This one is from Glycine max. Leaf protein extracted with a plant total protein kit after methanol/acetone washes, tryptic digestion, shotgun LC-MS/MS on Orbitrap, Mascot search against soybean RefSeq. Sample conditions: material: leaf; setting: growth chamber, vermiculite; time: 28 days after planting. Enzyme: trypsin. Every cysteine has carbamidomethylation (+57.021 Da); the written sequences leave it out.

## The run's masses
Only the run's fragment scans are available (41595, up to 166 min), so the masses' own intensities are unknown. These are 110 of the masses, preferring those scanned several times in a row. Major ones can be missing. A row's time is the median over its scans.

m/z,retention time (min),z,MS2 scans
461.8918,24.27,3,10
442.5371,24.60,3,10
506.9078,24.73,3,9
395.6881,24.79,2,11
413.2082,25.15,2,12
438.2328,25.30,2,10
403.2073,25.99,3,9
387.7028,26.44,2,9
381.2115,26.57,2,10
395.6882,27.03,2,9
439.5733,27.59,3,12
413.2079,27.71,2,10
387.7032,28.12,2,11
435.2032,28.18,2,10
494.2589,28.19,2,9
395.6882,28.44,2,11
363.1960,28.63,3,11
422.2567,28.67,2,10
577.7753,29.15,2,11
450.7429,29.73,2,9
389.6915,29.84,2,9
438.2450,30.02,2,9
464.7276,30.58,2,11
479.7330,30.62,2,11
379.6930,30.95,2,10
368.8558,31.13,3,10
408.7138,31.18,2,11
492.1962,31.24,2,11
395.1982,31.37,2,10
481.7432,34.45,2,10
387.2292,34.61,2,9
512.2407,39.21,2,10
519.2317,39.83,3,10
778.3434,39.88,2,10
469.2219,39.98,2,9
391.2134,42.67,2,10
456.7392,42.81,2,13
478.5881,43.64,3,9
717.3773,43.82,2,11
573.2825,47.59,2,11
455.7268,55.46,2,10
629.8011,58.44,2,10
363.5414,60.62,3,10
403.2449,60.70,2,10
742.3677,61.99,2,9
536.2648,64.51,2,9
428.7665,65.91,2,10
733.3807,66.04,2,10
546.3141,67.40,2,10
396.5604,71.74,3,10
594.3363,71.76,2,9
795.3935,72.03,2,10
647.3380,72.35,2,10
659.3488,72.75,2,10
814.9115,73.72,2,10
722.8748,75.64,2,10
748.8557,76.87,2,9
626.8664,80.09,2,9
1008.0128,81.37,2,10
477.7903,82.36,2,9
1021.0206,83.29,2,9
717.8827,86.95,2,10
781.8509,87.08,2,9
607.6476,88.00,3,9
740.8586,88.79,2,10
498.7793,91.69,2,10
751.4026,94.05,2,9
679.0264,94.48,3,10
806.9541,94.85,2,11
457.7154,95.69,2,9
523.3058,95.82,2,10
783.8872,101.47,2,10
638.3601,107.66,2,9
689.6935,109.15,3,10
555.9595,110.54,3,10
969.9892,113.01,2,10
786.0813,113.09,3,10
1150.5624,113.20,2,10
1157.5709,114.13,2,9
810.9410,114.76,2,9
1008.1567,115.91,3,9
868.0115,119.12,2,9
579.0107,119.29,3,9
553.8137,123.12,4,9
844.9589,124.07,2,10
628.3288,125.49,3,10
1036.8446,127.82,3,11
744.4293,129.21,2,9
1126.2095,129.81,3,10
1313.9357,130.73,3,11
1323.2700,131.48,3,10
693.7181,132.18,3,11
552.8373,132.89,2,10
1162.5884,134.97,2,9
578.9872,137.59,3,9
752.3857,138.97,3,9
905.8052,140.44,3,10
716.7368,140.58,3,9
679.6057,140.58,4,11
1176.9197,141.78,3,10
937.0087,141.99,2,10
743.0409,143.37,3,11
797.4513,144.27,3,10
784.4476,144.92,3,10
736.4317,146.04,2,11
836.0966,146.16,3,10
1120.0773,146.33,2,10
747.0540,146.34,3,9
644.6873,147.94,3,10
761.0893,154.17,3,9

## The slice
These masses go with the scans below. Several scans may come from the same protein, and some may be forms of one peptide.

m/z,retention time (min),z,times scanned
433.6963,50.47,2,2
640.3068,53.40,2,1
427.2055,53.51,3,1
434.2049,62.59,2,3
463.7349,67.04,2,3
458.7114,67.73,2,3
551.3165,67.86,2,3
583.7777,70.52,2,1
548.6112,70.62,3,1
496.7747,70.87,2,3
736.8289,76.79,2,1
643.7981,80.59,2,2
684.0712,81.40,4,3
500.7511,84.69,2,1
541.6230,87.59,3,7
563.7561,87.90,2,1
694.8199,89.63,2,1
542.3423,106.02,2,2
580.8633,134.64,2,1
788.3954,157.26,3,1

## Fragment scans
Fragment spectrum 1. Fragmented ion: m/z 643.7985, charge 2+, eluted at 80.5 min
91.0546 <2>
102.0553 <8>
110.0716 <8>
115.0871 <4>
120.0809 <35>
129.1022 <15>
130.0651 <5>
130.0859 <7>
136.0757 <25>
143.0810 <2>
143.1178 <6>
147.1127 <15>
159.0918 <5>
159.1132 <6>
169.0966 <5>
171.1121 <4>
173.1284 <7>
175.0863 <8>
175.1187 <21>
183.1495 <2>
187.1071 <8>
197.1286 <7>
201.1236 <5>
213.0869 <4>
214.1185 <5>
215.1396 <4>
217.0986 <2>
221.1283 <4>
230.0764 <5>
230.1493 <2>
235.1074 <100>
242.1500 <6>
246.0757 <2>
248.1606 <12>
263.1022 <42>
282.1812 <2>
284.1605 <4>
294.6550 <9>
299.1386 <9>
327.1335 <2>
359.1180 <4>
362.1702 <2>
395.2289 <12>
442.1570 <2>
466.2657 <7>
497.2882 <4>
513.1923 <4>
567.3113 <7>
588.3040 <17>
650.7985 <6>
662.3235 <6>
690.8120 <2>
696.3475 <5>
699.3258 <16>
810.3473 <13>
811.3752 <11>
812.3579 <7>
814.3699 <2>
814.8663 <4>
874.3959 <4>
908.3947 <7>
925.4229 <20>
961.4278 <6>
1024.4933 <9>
Peak annotations: immonium E 102.0553, immonium F 120.0809, y1-H2O+ 129.1022, y1-NH3+ 130.0859, y1+ 147.1127, internal-VN 214.1185, internal-ND 230.0764, y2-H2O+ 230.1493, a2+ 235.1074, y2+ 248.1606, b2+ 263.1022, y5++ 284.1605, internal-NDE 359.1180, b3+ 362.1702, y3+ 395.2289, y4+ 466.2657, y5+ 567.3113, y7+ 811.3752, y8-NH3+ 908.3947, y8+ 925.4229, y9+ 1024.4933
Peptide call: DFVNDETAFTK
Probability: 0.99

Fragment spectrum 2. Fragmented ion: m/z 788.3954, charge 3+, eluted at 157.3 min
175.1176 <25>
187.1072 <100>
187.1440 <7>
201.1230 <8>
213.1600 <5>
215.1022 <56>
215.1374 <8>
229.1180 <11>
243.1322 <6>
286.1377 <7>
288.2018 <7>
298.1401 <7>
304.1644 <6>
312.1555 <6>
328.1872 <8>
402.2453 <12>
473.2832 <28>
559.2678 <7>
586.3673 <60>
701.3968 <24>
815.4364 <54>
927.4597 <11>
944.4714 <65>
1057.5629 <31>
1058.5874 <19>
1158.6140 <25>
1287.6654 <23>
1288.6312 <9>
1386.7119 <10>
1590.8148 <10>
Peak annotations: y1+ 175.1176, a2+ 187.1072, internal-TL-CO 187.1440, internal-LD-CO 201.1230, internal-VL 213.1600, b2+ 215.1022, internal-TL 215.1374, internal-LD 229.1180, internal-LE 243.1322, internal-LDG 286.1377, y2+ 288.2018, internal-VGF 304.1644, b3+ 328.1872, y3+ 402.2453, y4+ 473.2832, y5+ 586.3673, y6+ 701.3968, y7+ 815.4364, y8-NH3+ 927.4597, y8+ 944.4714, y9+ 1057.5629, y10+ 1158.6140, y11+ 1287.6654, y12+ 1386.7119, y14+ 1590.8148
Peptide call: DVLDGSSVGFVETLENDLANLR
Probability: 0.99

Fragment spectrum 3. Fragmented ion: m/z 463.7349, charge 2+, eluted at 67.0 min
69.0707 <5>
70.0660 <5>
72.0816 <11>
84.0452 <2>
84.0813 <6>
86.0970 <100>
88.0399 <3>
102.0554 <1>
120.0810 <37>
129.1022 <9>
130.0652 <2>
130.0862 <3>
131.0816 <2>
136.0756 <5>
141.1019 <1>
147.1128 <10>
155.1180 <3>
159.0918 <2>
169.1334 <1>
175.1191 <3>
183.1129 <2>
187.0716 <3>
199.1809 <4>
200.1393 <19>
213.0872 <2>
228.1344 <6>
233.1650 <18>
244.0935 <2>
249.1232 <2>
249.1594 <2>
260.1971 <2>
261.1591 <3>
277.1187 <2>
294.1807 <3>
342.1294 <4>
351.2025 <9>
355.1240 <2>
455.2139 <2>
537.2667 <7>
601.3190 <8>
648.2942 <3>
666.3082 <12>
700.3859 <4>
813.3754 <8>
Peak annotations: immonium E-H2O 84.0452, immonium K-NH3 84.0813, immonium L/I 86.0970, immonium E 102.0554, immonium F 120.0810, y1-H2O+ 129.1022, y1-NH3+ 130.0862, y1+ 147.1128, internal-EG 187.0716, a2+ 233.1650, internal-GEG 244.0935, internal-FE-CO 249.1232, b2+ 261.1591, internal-FE 277.1187, y2+ 294.1807, y3+ 351.2025, y5+ 537.2667, y6-H2O+ 648.2942, y6+ 666.3082, y7+ 813.3754
Peptide call: IFEGEGFK
Probability: 0.99

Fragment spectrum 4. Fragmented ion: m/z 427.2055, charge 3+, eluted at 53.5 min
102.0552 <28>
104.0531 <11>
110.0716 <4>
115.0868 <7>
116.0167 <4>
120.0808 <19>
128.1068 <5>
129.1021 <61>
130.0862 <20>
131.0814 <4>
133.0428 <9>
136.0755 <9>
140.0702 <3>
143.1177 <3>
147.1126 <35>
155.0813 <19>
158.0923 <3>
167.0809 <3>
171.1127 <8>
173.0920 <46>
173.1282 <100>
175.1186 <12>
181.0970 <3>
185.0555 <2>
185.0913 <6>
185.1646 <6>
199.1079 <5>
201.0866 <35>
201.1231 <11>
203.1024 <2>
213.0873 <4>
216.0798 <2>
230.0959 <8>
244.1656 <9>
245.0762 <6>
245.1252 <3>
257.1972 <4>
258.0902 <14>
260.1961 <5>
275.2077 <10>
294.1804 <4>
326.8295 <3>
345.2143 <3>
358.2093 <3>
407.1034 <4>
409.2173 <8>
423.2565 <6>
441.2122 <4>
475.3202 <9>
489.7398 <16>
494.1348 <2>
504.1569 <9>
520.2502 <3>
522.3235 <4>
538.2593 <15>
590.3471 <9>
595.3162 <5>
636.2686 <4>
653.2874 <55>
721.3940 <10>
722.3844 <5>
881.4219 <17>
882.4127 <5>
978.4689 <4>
Peak annotations: immonium E 102.0552, immonium M 104.0531, y1-H2O+ 129.1021, y1-NH3+ 130.0862, immonium C(cam) 133.0428, y1+ 147.1126, a2+ 173.0920, b2+ 201.0866, y2-H2O+ 257.1972, y2+ 275.2077, y8+++ 326.8295, internal-CMD 407.1034, y7++ 441.2122, y4+ 475.3202, y8++ 489.7398, internal-CMDS 494.1348, internal-PCMD 504.1569, y5+ 590.3471, y6+ 721.3940, y7+ 881.4219, y8+ 978.4689
Peptide call: AETPCMDSLKK
Probability: 0.99

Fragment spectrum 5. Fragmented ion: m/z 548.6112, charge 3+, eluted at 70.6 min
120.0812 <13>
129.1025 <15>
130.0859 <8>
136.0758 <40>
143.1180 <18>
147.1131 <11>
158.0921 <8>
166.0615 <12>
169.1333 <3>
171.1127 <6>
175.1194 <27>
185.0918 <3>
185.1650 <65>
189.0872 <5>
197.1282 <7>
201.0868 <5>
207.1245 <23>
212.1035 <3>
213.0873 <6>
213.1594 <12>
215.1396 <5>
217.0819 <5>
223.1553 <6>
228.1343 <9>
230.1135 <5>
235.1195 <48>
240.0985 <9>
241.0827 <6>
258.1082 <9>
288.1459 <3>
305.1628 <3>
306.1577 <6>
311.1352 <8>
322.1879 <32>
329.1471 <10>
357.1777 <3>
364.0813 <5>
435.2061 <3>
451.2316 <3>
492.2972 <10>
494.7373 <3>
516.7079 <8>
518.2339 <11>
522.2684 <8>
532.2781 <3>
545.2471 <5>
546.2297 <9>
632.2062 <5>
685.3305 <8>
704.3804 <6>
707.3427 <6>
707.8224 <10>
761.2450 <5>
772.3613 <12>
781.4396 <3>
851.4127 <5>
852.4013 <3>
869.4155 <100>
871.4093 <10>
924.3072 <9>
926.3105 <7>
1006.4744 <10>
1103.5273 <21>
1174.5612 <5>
Peak annotations: immonium F 120.0812, immonium Y 136.0758, y1-NH3+ 158.0921, y1+ 175.1194, internal-PS 185.0918, a2+ 185.1650, internal-EA 201.0868, internal-PH-CO 207.1245, b2+ 213.1594, internal-VQ 228.1343, internal-QE-CO 230.1135, internal-PH 235.1195, internal-QE-H2O 240.0985, internal-QE 258.1082, y2-NH3+ 305.1628, internal-APH 306.1577, internal-QEA-H2O 311.1352, y2+ 322.1879, internal-QEA 329.1471, internal-VQE 357.1777, y7++ 435.2061, y3+ 451.2316, y8-H2O++ 494.7373, y4+ 522.2684, y5+ 685.3305, y12-NH3++ 707.8224, y6+ 772.3613, y7-H2O+ 851.4127, y7+ 869.4155, y8+ 1006.4744, y9+ 1103.5273, y10+ 1174.5612
Peptide call: IVQEAPHPSYAEFR
Probability: 0.99

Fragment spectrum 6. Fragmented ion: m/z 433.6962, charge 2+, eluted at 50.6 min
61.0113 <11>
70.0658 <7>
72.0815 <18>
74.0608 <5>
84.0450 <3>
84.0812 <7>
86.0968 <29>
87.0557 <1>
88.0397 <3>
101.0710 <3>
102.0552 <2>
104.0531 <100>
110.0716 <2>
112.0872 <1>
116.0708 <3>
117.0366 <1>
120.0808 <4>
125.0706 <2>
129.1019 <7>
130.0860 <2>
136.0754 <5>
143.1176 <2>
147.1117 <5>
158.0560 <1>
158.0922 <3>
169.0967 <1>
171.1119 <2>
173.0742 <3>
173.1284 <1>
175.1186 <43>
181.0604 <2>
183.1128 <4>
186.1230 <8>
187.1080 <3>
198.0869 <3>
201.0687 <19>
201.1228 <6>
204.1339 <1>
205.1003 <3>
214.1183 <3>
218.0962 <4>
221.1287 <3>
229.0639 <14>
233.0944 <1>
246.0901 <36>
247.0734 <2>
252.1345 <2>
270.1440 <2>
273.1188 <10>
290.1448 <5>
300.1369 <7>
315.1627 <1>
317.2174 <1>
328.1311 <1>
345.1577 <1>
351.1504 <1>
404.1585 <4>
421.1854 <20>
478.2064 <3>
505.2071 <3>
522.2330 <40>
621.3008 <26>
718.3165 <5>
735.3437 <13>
Peak annotations: immonium V 72.0815, immonium T 74.0608, immonium N 87.0557, immonium D 88.0397, immonium M 104.0531, immonium R-NH3 112.0872, y1-NH3+ 158.0922, internal-VT-CO 173.1284, y1+ 175.1186, internal-VT-H2O 183.1128, internal-NV-CO 186.1230, internal-VT 201.1228, internal-TM-CO 205.1003, internal-NV 214.1183, a2+ 218.0962, b2-NH3+ 229.0639, internal-TM 233.0944, b2+ 246.0901, internal-MD 247.0734, y2-NH3+ 273.1188, y2+ 290.1448, internal-NVT 315.1627, b3-NH3+ 328.1311, b3+ 345.1577, y3-NH3+ 404.1585, y3+ 421.1854, y4-NH3+ 505.2071, y4+ 522.2330, y5+ 621.3008, y6-NH3+ 718.3165, y6+ 735.3437
Peptide call: MNVTMDR
Probability: 0.99

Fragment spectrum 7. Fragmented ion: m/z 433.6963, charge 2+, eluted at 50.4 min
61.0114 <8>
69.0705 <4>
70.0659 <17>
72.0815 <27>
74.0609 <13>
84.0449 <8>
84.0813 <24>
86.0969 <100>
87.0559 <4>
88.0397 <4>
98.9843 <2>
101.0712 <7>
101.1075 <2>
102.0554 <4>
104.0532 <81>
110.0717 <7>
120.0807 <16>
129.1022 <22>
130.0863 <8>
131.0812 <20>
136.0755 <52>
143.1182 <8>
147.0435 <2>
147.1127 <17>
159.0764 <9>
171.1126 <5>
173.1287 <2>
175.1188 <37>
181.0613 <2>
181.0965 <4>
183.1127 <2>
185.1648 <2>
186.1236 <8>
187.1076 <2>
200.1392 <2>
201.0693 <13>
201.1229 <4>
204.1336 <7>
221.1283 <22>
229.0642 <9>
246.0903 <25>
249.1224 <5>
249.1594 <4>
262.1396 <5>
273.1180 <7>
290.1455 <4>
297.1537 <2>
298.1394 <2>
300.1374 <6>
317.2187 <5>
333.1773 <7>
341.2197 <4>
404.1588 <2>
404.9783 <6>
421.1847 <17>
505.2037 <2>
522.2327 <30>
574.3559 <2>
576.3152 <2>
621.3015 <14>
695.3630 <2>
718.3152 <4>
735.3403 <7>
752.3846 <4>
Same precursor as scan 6 and at about the same time. Shared peaks include scan 6's b2+, y1+, y2+, y3+, y4+, y5+ and y6+.
Peak annotations: immonium V 72.0815, immonium T 74.0609, immonium N 87.0559, immonium D 88.0397, immonium M 104.0532, y1+ 175.1188, b2-NH3+ 229.0642, b2+ 246.0903, y2-NH3+ 273.1180, y2+ 290.1455, y3-NH3+ 404.1588, y3+ 421.1847, y4-NH3+ 505.2037, y4+ 522.2327, y5+ 621.3015, y6-NH3+ 718.3152, y6+ 735.3403
Peptide call: MNVTMDR
Probability: 0.99

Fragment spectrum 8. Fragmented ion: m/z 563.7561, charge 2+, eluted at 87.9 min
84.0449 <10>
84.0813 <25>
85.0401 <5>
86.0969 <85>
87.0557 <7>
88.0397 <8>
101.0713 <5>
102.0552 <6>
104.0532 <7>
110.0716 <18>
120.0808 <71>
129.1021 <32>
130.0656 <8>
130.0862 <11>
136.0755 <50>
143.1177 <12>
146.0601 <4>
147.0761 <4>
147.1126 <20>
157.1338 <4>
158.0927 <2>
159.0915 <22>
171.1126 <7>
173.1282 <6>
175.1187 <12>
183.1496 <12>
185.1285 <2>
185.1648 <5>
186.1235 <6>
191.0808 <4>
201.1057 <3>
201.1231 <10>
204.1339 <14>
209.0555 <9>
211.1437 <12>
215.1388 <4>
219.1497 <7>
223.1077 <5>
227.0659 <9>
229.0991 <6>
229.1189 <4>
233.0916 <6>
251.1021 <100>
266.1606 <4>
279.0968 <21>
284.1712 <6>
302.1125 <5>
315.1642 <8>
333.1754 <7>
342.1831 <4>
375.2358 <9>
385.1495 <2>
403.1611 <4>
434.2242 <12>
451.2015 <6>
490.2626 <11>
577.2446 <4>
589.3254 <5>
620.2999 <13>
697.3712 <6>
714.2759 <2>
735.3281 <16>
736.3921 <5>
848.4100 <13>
Peak annotations: immonium E-H2O 84.0449, immonium K-NH3 84.0813, immonium L/I 86.0969, a1+ 88.0397, immonium E 102.0552, y1-H2O+ 129.1021, y1-NH3+ 130.0862, immonium Y 136.0755, y1+ 147.1126, immonium W 159.0915, y2-H2O+ 186.1235, internal-LD-CO 201.1231, y2+ 204.1339, internal-LD 229.1189, a2+ 251.1021, b2+ 279.0968, internal-DW 302.1125, y3-H2O+ 315.1642, y3+ 333.1754, internal-DWT-H2O 385.1495, internal-DWT 403.1611, y4+ 434.2242, y5+ 620.2999, y6+ 735.3281, y7+ 848.4100
Peptide call: DYLDWTEGK
Probability: 0.99

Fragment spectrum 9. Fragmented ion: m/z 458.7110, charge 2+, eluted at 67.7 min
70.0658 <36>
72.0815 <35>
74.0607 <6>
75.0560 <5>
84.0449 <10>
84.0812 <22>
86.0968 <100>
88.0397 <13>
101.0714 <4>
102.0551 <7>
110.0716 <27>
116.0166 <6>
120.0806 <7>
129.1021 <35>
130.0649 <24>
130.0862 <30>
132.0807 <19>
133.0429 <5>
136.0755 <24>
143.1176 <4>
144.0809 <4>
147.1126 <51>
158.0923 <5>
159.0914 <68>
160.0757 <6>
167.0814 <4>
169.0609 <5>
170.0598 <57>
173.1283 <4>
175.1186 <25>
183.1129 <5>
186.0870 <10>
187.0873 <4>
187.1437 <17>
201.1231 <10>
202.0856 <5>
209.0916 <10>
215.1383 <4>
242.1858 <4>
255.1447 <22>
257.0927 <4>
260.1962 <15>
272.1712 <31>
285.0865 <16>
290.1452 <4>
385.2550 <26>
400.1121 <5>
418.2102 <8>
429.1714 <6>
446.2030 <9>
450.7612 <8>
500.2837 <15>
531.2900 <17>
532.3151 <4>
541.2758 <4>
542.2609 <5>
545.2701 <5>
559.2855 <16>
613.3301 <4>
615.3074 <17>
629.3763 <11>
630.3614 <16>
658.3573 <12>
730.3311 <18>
Peak annotations: immonium P 70.0658, immonium L/I 86.0968, immonium D 88.0397, y1-NH3+ 158.0923, immonium W 159.0914, y1+ 175.1186, y2-NH3+ 255.1447, y2+ 272.1712, y3+ 385.2550, y4+ 500.2837, y5+ 615.3074, y6+ 730.3311
Peptide call: WDDDLPR
Probability: 0.99

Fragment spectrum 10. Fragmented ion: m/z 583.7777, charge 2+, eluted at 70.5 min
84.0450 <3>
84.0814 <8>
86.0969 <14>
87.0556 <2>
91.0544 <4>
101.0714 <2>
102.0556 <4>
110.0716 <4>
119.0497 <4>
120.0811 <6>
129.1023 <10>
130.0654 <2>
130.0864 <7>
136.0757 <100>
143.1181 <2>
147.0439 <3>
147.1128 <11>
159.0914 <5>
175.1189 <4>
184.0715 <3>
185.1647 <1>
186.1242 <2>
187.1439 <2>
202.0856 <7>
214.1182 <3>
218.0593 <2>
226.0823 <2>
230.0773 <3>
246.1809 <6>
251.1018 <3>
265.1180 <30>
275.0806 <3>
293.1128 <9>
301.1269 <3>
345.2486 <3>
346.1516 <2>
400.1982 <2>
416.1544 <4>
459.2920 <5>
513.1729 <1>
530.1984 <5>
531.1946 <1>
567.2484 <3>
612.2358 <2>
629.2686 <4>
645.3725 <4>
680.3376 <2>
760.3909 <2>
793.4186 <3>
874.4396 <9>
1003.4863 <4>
Peak annotations: immonium E-H2O 84.0450, immonium K-NH3 84.0814, immonium N 87.0556, immonium E 102.0556, y1-H2O+ 129.1023, y1-NH3+ 130.0864, immonium Y 136.0757, y1+ 147.1128, immonium W 159.0914, internal-NV-CO 186.1242, internal-NV 214.1182, internal-ND 230.0773, y2+ 246.1809, a2+ 265.1180, b2+ 293.1128, internal-WN 301.1269, y3+ 345.2486, internal-WNV 400.1982, internal-NDW 416.1544, y4+ 459.2920, internal-NDWN 530.1984, y5+ 645.3725, y6+ 760.3909, y7+ 874.4396, y8+ 1003.4863
Peptide call: YENDWNVVK
Probability: 0.99

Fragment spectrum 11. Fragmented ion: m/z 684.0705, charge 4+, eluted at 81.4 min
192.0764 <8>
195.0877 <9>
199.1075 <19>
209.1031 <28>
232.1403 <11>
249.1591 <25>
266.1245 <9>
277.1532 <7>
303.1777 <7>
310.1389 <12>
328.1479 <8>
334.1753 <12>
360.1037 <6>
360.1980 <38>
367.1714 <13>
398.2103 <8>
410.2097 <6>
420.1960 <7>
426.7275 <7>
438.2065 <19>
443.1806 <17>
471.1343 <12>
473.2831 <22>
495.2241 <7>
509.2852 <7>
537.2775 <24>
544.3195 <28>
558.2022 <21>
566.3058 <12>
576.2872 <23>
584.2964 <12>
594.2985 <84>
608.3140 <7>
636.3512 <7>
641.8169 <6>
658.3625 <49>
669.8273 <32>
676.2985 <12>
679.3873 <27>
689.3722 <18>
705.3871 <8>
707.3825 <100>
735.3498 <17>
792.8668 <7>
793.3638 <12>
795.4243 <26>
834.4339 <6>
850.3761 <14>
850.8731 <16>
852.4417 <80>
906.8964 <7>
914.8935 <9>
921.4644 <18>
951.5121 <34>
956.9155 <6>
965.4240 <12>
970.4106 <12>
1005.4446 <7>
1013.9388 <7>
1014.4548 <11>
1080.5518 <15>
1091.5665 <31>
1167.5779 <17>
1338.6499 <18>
Peak annotations: internal-HG 195.0877, internal-PT 199.1075, b2+ 209.1031, y2+ 232.1403, b3+ 266.1245, y3+ 303.1777, internal-PTE-H2O 310.1389, internal-PTE 328.1479, internal-EDD 360.1037, y4+ 360.1980, b4+ 367.1714, y8++ 398.2103, b5-H2O+ 420.1960, y9++ 426.7275, b5+ 438.2065, y5+ 473.2831, a6+ 509.2852, b6+ 537.2775, y6+ 544.3195, internal-PTEDD 558.2022, a7+ 566.3058, b7-H2O+ 576.2872, y12++ 584.2964, b7+ 594.2985, y7+ 658.3625, y14++ 669.8273, y20+++ 676.2985, a8+ 679.3873, b8-H2O+ 689.3722, b8+ 707.3825, y15++ 735.3498, y16++ 792.8668, y16++ iso1 793.3638, y8+ 795.4243, y17++ 850.3761, y17++ iso1 850.8731, y9+ 852.4417, y18++ 914.8935, y10+ 951.5121, y19-NH3++ 956.9155, y19++ 965.4240, y20++ 1013.9388, y11+ 1080.5518, y12+ 1167.5779, y14+ 1338.6499
Peptide call: AHGTAVGLPTEDDMGNSEVGHNALGAGR
Probability: 0.99

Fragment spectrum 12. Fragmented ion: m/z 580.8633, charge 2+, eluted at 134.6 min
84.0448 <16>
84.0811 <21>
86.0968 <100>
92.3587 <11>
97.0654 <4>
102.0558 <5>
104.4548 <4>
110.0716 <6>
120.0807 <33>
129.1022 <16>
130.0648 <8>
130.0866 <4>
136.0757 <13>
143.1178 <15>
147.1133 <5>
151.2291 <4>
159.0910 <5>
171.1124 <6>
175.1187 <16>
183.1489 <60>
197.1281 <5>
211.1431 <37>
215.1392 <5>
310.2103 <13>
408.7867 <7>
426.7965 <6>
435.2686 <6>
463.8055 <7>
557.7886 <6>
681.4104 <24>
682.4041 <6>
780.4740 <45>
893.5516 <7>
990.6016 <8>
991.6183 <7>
Peak annotations: immonium L/I 86.0968, immonium F 120.0807, a2+ 143.1178, b2+ 171.1124, y1+ 175.1187, internal-PI-CO 183.1489, internal-PI 211.1431, internal-PIV 310.2103, y3+ 435.2686, y5+ 681.4104, y6+ 780.4740, y7+ 893.5516, y8+ 990.6016
Peptide call: VAPIVVFLFR
Probability: 0.99

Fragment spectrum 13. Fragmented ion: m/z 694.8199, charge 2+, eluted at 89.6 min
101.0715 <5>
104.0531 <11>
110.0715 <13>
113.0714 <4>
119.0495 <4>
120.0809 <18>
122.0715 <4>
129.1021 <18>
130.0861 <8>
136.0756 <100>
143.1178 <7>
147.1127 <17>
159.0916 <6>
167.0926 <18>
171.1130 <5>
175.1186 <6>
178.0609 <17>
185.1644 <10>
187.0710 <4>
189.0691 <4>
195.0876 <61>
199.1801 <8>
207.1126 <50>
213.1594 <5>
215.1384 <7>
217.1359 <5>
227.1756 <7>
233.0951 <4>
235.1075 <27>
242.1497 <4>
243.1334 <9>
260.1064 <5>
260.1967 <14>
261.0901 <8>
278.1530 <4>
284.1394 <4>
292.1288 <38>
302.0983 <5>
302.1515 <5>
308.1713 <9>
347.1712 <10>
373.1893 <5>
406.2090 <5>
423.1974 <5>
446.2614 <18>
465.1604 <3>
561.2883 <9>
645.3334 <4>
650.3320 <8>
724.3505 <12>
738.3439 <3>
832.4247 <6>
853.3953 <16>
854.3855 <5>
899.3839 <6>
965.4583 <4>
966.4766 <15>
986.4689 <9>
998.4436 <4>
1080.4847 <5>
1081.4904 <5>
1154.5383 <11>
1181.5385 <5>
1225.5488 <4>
Peak annotations: immonium M 104.0531, y1-H2O+ 129.1021, y1-NH3+ 130.0861, immonium Y 136.0756, y1+ 147.1127, internal-GE 187.0710, internal-GM 189.0691, a2+ 207.1126, internal-LE-CO 215.1384, b2+ 235.1075, internal-LE 243.1334, internal-AGM 260.1064, y2+ 260.1967, b3+ 292.1288, internal-DGE 302.0983, internal-GML 302.1515, internal-AGML 373.1893, y4+ 446.2614, internal-EYDG 465.1604, y5+ 561.2883, y6+ 724.3505, y7+ 853.3953, y8+ 966.4766, y9-NH3+ 1080.4847, y9-NH3+ iso1 1081.4904, y10+ 1154.5383
Peptide call: YAGMLEYDGELK
Probability: 0.90

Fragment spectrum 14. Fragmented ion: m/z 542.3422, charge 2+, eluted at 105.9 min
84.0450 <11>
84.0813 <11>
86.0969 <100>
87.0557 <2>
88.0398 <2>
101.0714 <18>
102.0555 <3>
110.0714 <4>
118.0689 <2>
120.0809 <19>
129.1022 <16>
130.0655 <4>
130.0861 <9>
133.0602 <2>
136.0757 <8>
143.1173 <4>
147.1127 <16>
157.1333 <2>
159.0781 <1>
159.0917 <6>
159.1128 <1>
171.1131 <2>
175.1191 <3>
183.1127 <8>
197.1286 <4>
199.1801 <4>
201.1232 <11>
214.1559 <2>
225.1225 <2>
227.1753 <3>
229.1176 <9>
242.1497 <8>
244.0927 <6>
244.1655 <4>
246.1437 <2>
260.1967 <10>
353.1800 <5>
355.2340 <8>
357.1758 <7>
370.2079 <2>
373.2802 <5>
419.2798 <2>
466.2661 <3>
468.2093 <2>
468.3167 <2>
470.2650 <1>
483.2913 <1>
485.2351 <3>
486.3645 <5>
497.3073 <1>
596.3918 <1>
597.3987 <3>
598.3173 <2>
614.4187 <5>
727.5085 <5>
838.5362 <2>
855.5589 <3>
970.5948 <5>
Peak annotations: immonium Q-NH3 84.0450, immonium K-NH3 84.0813, immonium L/I 86.0969, immonium D 88.0398, immonium Q 101.0714, y1-H2O+ 129.1022, y1-NH3+ 130.0861, y1+ 147.1127, internal-LL-CO 199.1801, a2+ 201.1232, internal-QL-CO 214.1559, internal-LL 227.1753, b2+ 229.1176, internal-QL 242.1497, internal-DQ 244.0927, y2+ 260.1967, internal-LQL 355.2340, b3+ 357.1758, internal-QLQ 370.2079, y3+ 373.2802, internal-LQLL 468.3167, b4+ 470.2650, internal-QLQL 483.2913, internal-DQLQ 485.2351, y4+ 486.3645, y5-NH3+ 597.3987, b5+ 598.3173, y5+ 614.4187, y6+ 727.5085, y7-NH3+ 838.5362, y7+ 855.5589, y8+ 970.5948
Peptide call: LDQLQLLLK
Probability: 0.99

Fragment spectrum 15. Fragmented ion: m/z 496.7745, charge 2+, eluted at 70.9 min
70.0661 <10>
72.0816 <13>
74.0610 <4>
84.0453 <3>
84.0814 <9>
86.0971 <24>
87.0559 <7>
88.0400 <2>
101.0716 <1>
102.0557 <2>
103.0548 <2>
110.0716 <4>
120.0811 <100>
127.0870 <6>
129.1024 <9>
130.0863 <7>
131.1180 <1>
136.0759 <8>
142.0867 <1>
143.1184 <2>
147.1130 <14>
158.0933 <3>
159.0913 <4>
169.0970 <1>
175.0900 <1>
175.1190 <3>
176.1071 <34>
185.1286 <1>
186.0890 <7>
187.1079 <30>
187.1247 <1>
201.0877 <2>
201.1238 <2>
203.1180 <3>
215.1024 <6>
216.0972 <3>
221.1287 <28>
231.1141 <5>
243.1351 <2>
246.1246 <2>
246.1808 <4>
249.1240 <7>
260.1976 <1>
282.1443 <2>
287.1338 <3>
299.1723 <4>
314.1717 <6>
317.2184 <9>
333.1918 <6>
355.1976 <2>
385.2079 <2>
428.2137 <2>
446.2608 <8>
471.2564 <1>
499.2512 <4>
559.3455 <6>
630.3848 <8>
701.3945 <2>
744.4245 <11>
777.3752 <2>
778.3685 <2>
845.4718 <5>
Peak annotations: immonium V 72.0816, immonium T 74.0610, immonium E-H2O 84.0453, immonium K-NH3 84.0814, immonium L/I 86.0971, immonium N 87.0559, immonium E 102.0557, immonium F 120.0811, y1-H2O+ 129.1024, y1-NH3+ 130.0863, y1+ 147.1130, internal-NA-CO 158.0933, internal-AL 185.1286, internal-NA 186.0890, internal-EA 201.0877, internal-TN 216.0972, a2+ 221.1287, b2-H2O+ 231.1141, internal-LE 243.1351, y2+ 246.1808, b2+ 249.1240, internal-TNA 287.1338, internal-NAL 299.1723, internal-ALE 314.1717, y3+ 317.2184, internal-ALEA 385.2079, internal-NALE 428.2137, y4+ 446.2608, y5+ 559.3455, y6+ 630.3848, y7+ 744.4245, y8+ 845.4718
Peptide call: FTNALEAVK
Probability: 0.99

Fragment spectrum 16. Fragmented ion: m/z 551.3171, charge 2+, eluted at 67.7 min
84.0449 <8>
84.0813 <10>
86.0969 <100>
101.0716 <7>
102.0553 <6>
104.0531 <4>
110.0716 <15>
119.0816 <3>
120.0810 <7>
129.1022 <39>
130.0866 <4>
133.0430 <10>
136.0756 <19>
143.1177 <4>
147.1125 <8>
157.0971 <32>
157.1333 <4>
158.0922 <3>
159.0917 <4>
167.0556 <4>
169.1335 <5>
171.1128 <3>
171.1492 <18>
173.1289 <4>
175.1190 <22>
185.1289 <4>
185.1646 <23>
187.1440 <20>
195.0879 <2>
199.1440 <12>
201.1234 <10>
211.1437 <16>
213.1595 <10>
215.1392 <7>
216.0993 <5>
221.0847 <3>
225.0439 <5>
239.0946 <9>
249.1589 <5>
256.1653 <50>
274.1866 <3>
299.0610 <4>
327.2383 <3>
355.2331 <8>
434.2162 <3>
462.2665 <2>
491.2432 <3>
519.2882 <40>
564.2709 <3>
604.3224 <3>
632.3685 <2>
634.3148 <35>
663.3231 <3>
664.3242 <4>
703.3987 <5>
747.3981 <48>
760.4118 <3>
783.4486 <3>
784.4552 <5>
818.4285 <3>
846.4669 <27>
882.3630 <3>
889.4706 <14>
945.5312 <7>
Peak annotations: immonium L/I 86.0969, a2+ 129.1022, b2+ 157.0971, y1-NH3+ 158.0922, internal-VV-CO 171.1492, internal-TV-CO 173.1289, y1+ 175.1190, internal-VI-CO 185.1646, internal-VV 199.1440, internal-TV 201.1234, internal-VI 213.1595, b3+ 256.1653, y2+ 274.1866, a4+ 327.2383, b4+ 355.2331, y4+ 462.2665, y5+ 519.2882, y6+ 634.3148, y7+ 747.3981, y8+ 846.4669, y9+ 945.5312
Peptide call: GVVVIDGSTVR
Probability: 0.99

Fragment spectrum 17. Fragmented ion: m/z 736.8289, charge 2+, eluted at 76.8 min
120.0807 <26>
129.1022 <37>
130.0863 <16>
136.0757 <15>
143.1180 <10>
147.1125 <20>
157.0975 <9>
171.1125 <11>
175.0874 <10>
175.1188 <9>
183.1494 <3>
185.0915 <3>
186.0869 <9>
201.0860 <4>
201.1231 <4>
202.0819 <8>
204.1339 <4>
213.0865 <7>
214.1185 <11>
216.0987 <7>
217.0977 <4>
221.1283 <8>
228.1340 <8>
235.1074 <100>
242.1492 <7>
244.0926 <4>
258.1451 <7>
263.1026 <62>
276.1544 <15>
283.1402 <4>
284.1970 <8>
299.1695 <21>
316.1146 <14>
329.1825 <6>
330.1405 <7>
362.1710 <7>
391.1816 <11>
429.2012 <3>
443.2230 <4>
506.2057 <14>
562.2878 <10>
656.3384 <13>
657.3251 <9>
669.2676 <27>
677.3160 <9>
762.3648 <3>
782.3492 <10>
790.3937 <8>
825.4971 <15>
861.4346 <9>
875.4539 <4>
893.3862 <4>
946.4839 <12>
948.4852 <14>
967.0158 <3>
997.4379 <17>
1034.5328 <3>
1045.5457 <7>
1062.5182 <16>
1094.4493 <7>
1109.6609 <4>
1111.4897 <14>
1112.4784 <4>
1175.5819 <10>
Peak annotations: immonium F 120.0807, y1-H2O+ 129.1022, y1-NH3+ 130.0863, immonium Y 136.0757, y1+ 147.1125, internal-NS 202.0819, internal-VN 214.1185, internal-SQ 216.0987, a2+ 235.1074, internal-QI 242.1492, y2-H2O+ 258.1451, b2+ 263.1026, y2+ 276.1544, internal-SQI 329.1825, internal-NSQ 330.1405, b3+ 362.1710, y3+ 391.1816, internal-NSQI 443.2230, y4+ 506.2057, y5+ 669.2676, y6+ 782.3492, y7-NH3+ 893.3862, y8+ 997.4379, y9-NH3+ 1094.4493, y9+ 1111.4897
Peptide call: DFVNSQIYDDEK
Probability: 0.99
Likely interfering peptide: IGQLNSAIDNVSSR (2+), giving b2+ 171.1125, y1+ 175.1188, b3+ 299.1695, y6+ 677.3160, y8+ 861.4346, y10+ 1062.5182

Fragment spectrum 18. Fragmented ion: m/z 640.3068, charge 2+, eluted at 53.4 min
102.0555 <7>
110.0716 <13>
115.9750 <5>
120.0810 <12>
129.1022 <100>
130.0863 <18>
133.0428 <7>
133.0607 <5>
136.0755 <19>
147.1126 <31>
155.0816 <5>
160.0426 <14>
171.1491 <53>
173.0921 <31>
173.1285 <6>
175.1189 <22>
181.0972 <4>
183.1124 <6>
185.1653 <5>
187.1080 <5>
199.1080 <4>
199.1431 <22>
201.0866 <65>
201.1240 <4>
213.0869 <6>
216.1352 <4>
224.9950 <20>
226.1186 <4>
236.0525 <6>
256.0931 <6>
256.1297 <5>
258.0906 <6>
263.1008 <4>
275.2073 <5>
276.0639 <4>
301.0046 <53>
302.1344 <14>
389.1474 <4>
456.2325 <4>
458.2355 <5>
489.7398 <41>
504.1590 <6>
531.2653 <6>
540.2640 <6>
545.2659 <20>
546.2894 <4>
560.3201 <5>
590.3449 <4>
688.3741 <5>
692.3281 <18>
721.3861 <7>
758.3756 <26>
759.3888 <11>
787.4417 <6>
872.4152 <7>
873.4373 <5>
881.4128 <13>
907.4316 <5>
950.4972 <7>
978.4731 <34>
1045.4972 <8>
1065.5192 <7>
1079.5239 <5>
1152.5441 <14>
Same neutral mass as scan 4, in a different charge state and at about the same time. The peaks in common include scan 4's b2+, y1+, y2+, y5+, y6+, y7+, y8+ and y8++.
Peak annotations: immonium E 102.0555, y1-H2O+ 129.1022, y1-NH3+ 130.0863, immonium C(cam) 133.0428, y1+ 147.1126, a2+ 173.0921, b2+ 201.0866, y2+ 275.2073, b3+ 302.1344, y8++ 489.7398, internal-PCMD 504.1590, y9++ 540.2640, y5+ 590.3449, y6+ 721.3861, y7+ 881.4128, y8+ 978.4731, y9+ 1079.5239
Peptide call: AETPCMDSLKK
Probability: 0.99

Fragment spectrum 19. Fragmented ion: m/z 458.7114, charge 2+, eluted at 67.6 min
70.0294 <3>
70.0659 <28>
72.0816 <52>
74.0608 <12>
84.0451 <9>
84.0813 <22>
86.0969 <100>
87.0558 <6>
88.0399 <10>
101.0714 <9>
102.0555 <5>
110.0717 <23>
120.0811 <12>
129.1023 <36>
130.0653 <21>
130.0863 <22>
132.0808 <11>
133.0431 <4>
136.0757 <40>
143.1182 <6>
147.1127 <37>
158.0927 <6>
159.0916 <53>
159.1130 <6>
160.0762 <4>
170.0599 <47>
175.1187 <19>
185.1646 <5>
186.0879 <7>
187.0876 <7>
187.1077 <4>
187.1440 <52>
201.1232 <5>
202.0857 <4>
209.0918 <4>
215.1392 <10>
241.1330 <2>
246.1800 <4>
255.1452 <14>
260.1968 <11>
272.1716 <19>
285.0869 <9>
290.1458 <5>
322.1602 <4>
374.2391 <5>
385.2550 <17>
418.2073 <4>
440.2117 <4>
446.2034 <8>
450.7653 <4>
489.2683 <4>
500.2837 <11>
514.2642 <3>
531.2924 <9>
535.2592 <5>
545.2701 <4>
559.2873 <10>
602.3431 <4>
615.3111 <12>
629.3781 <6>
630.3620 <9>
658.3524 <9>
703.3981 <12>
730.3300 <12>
The same precursor as scan 9 and at about the same time. Recurring here: scan 9's y1+, y2+, y3+, y4+, y5+ and y6+.
Peak annotations: immonium P 70.0659, immonium L/I 86.0969, immonium D 88.0399, y1-NH3+ 158.0927, immonium W 159.0916, y1+ 175.1187, y2-NH3+ 255.1452, y2+ 272.1716, y3+ 385.2550, y4+ 500.2837, y5+ 615.3111, y6+ 730.3300
Peptide call: WDDDLPR
Probability: 0.99

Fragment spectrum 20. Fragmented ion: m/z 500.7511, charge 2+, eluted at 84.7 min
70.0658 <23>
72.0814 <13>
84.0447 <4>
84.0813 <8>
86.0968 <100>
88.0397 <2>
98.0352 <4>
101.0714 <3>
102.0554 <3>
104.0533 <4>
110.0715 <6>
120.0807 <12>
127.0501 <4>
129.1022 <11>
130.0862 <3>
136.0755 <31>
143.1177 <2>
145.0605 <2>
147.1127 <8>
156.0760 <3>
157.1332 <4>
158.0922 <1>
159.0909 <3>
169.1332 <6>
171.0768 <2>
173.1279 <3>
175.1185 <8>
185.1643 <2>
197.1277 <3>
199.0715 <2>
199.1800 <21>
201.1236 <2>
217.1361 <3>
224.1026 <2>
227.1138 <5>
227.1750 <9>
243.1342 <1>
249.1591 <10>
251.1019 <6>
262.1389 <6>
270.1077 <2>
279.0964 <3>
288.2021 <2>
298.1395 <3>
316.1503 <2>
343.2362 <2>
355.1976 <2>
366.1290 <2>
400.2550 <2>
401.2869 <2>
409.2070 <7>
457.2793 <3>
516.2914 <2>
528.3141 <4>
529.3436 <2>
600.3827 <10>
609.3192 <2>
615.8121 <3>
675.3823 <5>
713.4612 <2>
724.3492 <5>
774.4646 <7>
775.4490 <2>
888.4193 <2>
Peak annotations: immonium K-NH3 84.0813, immonium L/I 86.0968, immonium D 88.0397, immonium F 120.0807, y1-H2O+ 129.1022, y1-NH3+ 130.0862, immonium Y 136.0755, y1+ 147.1127, internal-SI-CO 173.1279, internal-SI 201.1236, a2+ 249.1591, internal-YD-CO 251.1019, y2+ 262.1389, internal-YD 279.0964, internal-DSI-H2O 298.1395, internal-DSI 316.1503, internal-YDS 366.1290, y3+ 409.2070, y5+ 609.3192, y6+ 724.3492
Peptide call: LYDSIFDK
Probability: 0.99
Likely interfering peptide: ESAIAQIIR (2+), giving y1+ 175.1185, y2+ 288.2021, y3+ 401.2869, y4+ 529.3436, y5+ 600.3827, y6+ 713.4612

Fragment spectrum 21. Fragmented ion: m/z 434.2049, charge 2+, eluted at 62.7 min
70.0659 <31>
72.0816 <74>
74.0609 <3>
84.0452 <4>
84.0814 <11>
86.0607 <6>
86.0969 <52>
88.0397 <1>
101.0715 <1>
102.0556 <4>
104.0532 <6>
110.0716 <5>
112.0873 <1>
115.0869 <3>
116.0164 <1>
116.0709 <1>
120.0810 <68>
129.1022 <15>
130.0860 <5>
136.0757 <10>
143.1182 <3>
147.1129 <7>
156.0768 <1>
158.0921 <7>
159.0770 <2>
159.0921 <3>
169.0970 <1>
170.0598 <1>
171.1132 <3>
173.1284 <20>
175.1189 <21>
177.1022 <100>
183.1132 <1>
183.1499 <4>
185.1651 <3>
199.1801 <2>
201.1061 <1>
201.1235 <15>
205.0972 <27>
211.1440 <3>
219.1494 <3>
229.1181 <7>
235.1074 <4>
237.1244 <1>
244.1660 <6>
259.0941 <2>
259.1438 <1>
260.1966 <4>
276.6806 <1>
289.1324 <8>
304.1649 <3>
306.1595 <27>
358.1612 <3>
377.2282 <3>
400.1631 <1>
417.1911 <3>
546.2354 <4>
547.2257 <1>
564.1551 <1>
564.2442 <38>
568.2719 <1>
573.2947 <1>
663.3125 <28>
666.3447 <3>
Peak annotations: immonium V 72.0816, immonium E-H2O 84.0452, immonium E 102.0556, immonium M 104.0532, immonium R-NH3 112.0873, immonium F 120.0810, y1-NH3+ 158.0921, y1+ 175.1189, a2+ 177.1022, internal-VE-CO 201.1235, b2+ 205.0972, internal-VE 229.1181, internal-EE 259.0941, y2-NH3+ 289.1324, b3+ 304.1649, y2+ 306.1595, internal-VEE 358.1612, y3-H2O+ 417.1911, y4-H2O+ 546.2354, y4+ 564.2442, y5+ 663.3125
Peptide call: GFVEEMR
Probability: 0.85

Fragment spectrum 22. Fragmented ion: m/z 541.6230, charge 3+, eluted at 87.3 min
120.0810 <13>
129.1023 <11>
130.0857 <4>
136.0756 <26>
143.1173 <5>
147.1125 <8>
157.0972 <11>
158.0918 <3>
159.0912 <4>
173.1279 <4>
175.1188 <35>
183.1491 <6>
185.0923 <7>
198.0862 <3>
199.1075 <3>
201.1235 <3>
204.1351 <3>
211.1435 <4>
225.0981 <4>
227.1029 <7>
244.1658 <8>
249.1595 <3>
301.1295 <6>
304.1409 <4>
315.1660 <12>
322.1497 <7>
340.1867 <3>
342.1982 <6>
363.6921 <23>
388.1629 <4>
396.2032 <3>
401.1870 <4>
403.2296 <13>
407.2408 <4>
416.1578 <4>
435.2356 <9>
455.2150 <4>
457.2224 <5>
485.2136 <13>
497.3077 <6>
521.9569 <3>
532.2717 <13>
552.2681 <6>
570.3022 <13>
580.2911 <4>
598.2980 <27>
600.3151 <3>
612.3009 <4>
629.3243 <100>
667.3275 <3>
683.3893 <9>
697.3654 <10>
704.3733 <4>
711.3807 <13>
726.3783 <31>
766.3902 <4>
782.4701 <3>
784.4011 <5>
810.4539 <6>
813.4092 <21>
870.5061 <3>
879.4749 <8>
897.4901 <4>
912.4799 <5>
Peak annotations: immonium Y 136.0756, internal-PS-CO 157.0972, y1-NH3+ 158.0918, y1+ 175.1188, a2+ 183.1491, internal-PS 185.0923, internal-PE-CO 199.1075, b2+ 211.1435, internal-SH 225.0981, internal-PE 227.1029, internal-HY 301.1295, internal-PSH-H2O 304.1409, y5++ 315.1660, internal-PSH 322.1497, internal-PEI 340.1867, y6++ 363.6921, internal-SHY 388.1629, y3+ 403.2296, a4+ 407.2408, b4+ 435.2356, internal-PEID 455.2150, internal-PSHY 485.2136, y4+ 532.2717, internal-PPEID 552.2681, a5+ 570.3022, b5-H2O+ 580.2911, b5+ 598.2980, y5-NH3+ 612.3009, y5+ 629.3243, a6+ 683.3893, internal-PSHYLV 697.3654, b6+ 711.3807, y6+ 726.3783, b7+ 810.4539, y7+ 813.4092, b8-H2O+ 879.4749, b8+ 897.4901, y8+ 912.4799
Peptide call: LPSHYLVSPPEIDR
Probability: 0.99

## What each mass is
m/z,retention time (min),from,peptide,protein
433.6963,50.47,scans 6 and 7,MNVTMDR,"2,3-bisphosphoglycerate-independent phosphoglycerate mutase (A0A0R0F2Z4)"
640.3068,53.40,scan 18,AETPCMDSLKK,"2,3-bisphosphoglycerate-independent phosphoglycerate mutase (A0A0R0F2Z4)"
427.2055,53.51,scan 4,AETPCMDSLKK,"2,3-bisphosphoglycerate-independent phosphoglycerate mutase (A0A0R0F2Z4)"
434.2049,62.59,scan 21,GFVEEMR,HO1
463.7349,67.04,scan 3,IFEGEGFK,"2,3-bisphosphoglycerate-independent phosphoglycerate mutase (A0A0R0F2Z4)"
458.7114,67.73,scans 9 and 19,WDDDLPR,HO1
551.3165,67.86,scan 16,GVVVIDGSTVR,EF-hand domain-containing protein (K7L8B5)
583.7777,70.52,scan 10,YENDWNVVK,"a variant or close relative of 2,3-bisphosphoglycerate-independent phosphoglycerate mutase (A0A0R0F2Z4)"
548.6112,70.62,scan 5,IVQEAPHPSYAEFR,HO1
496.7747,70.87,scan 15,FTNALEAVK,"2,3-bisphosphoglycerate-independent phosphoglycerate mutase (A0A0R0F2Z4)"
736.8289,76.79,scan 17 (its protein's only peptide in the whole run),DFVNSQIYDDEK,Mitochondrial import receptor subunit TOM5 homolog (I1MT74) (rests on one peptide)
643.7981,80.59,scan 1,DFVNDETAFTK,EF-hand domain-containing protein (K7L8B5)
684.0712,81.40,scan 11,AHGTAVGLPTEDDMGNSEVGHNALGAGR,"2,3-bisphosphoglycerate-independent phosphoglycerate mutase (A0A0R0F2Z4)"
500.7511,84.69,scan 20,LYDSIFDK,EF-hand domain-containing protein (K7L8B5)
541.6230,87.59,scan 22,LPSHYLVSPPEIDR,"2,3-bisphosphoglycerate-independent phosphoglycerate mutase (A0A0R0F2Z4)"
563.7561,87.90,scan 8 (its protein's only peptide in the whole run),DYLDWTEGK,Uncharacterized protein (A0A0R0FC11) (rests on one peptide)
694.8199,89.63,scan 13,YAGMLEYDGELK,"2,3-bisphosphoglycerate-independent phosphoglycerate mutase (A0A0R0F2Z4)"
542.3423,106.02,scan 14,LDQLQLLLK,"2,3-bisphosphoglycerate-independent phosphoglycerate mutase (A0A0R0F2Z4)"
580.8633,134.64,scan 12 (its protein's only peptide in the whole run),VAPIVVFLFR,DUF7894 domain-containing protein (C6TKE9) (rests on one peptide)
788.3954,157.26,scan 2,DVLDGSSVGFVETLENDLANLR,"2,3-bisphosphoglycerate-independent phosphoglycerate mutase (A0A0R0F2Z4)"

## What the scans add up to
- Scans 1, 16 and 20: 3 peptides of EF-hand domain-containing protein (LOC100792416, K7L8B5). These scans cover residues 2-23 and 73-80 of its 137 residues.
- Scans 2, 3, 4, 6, 7, 10, 11, 13, 14, 15, 18 and 22: 10 peptides of 2,3-bisphosphoglycerate-independent phosphoglycerate mutase (LOC100820155, A0A0R0F2Z4) or of its close relatives.
- Scans 5, 9, 19 and 21: 3 peptides of heme oxygenase (biliverdin-producing) (HO1, I1JW65). These scans cover residues 73-79, 133-146 and 232-238 of its 282 residues.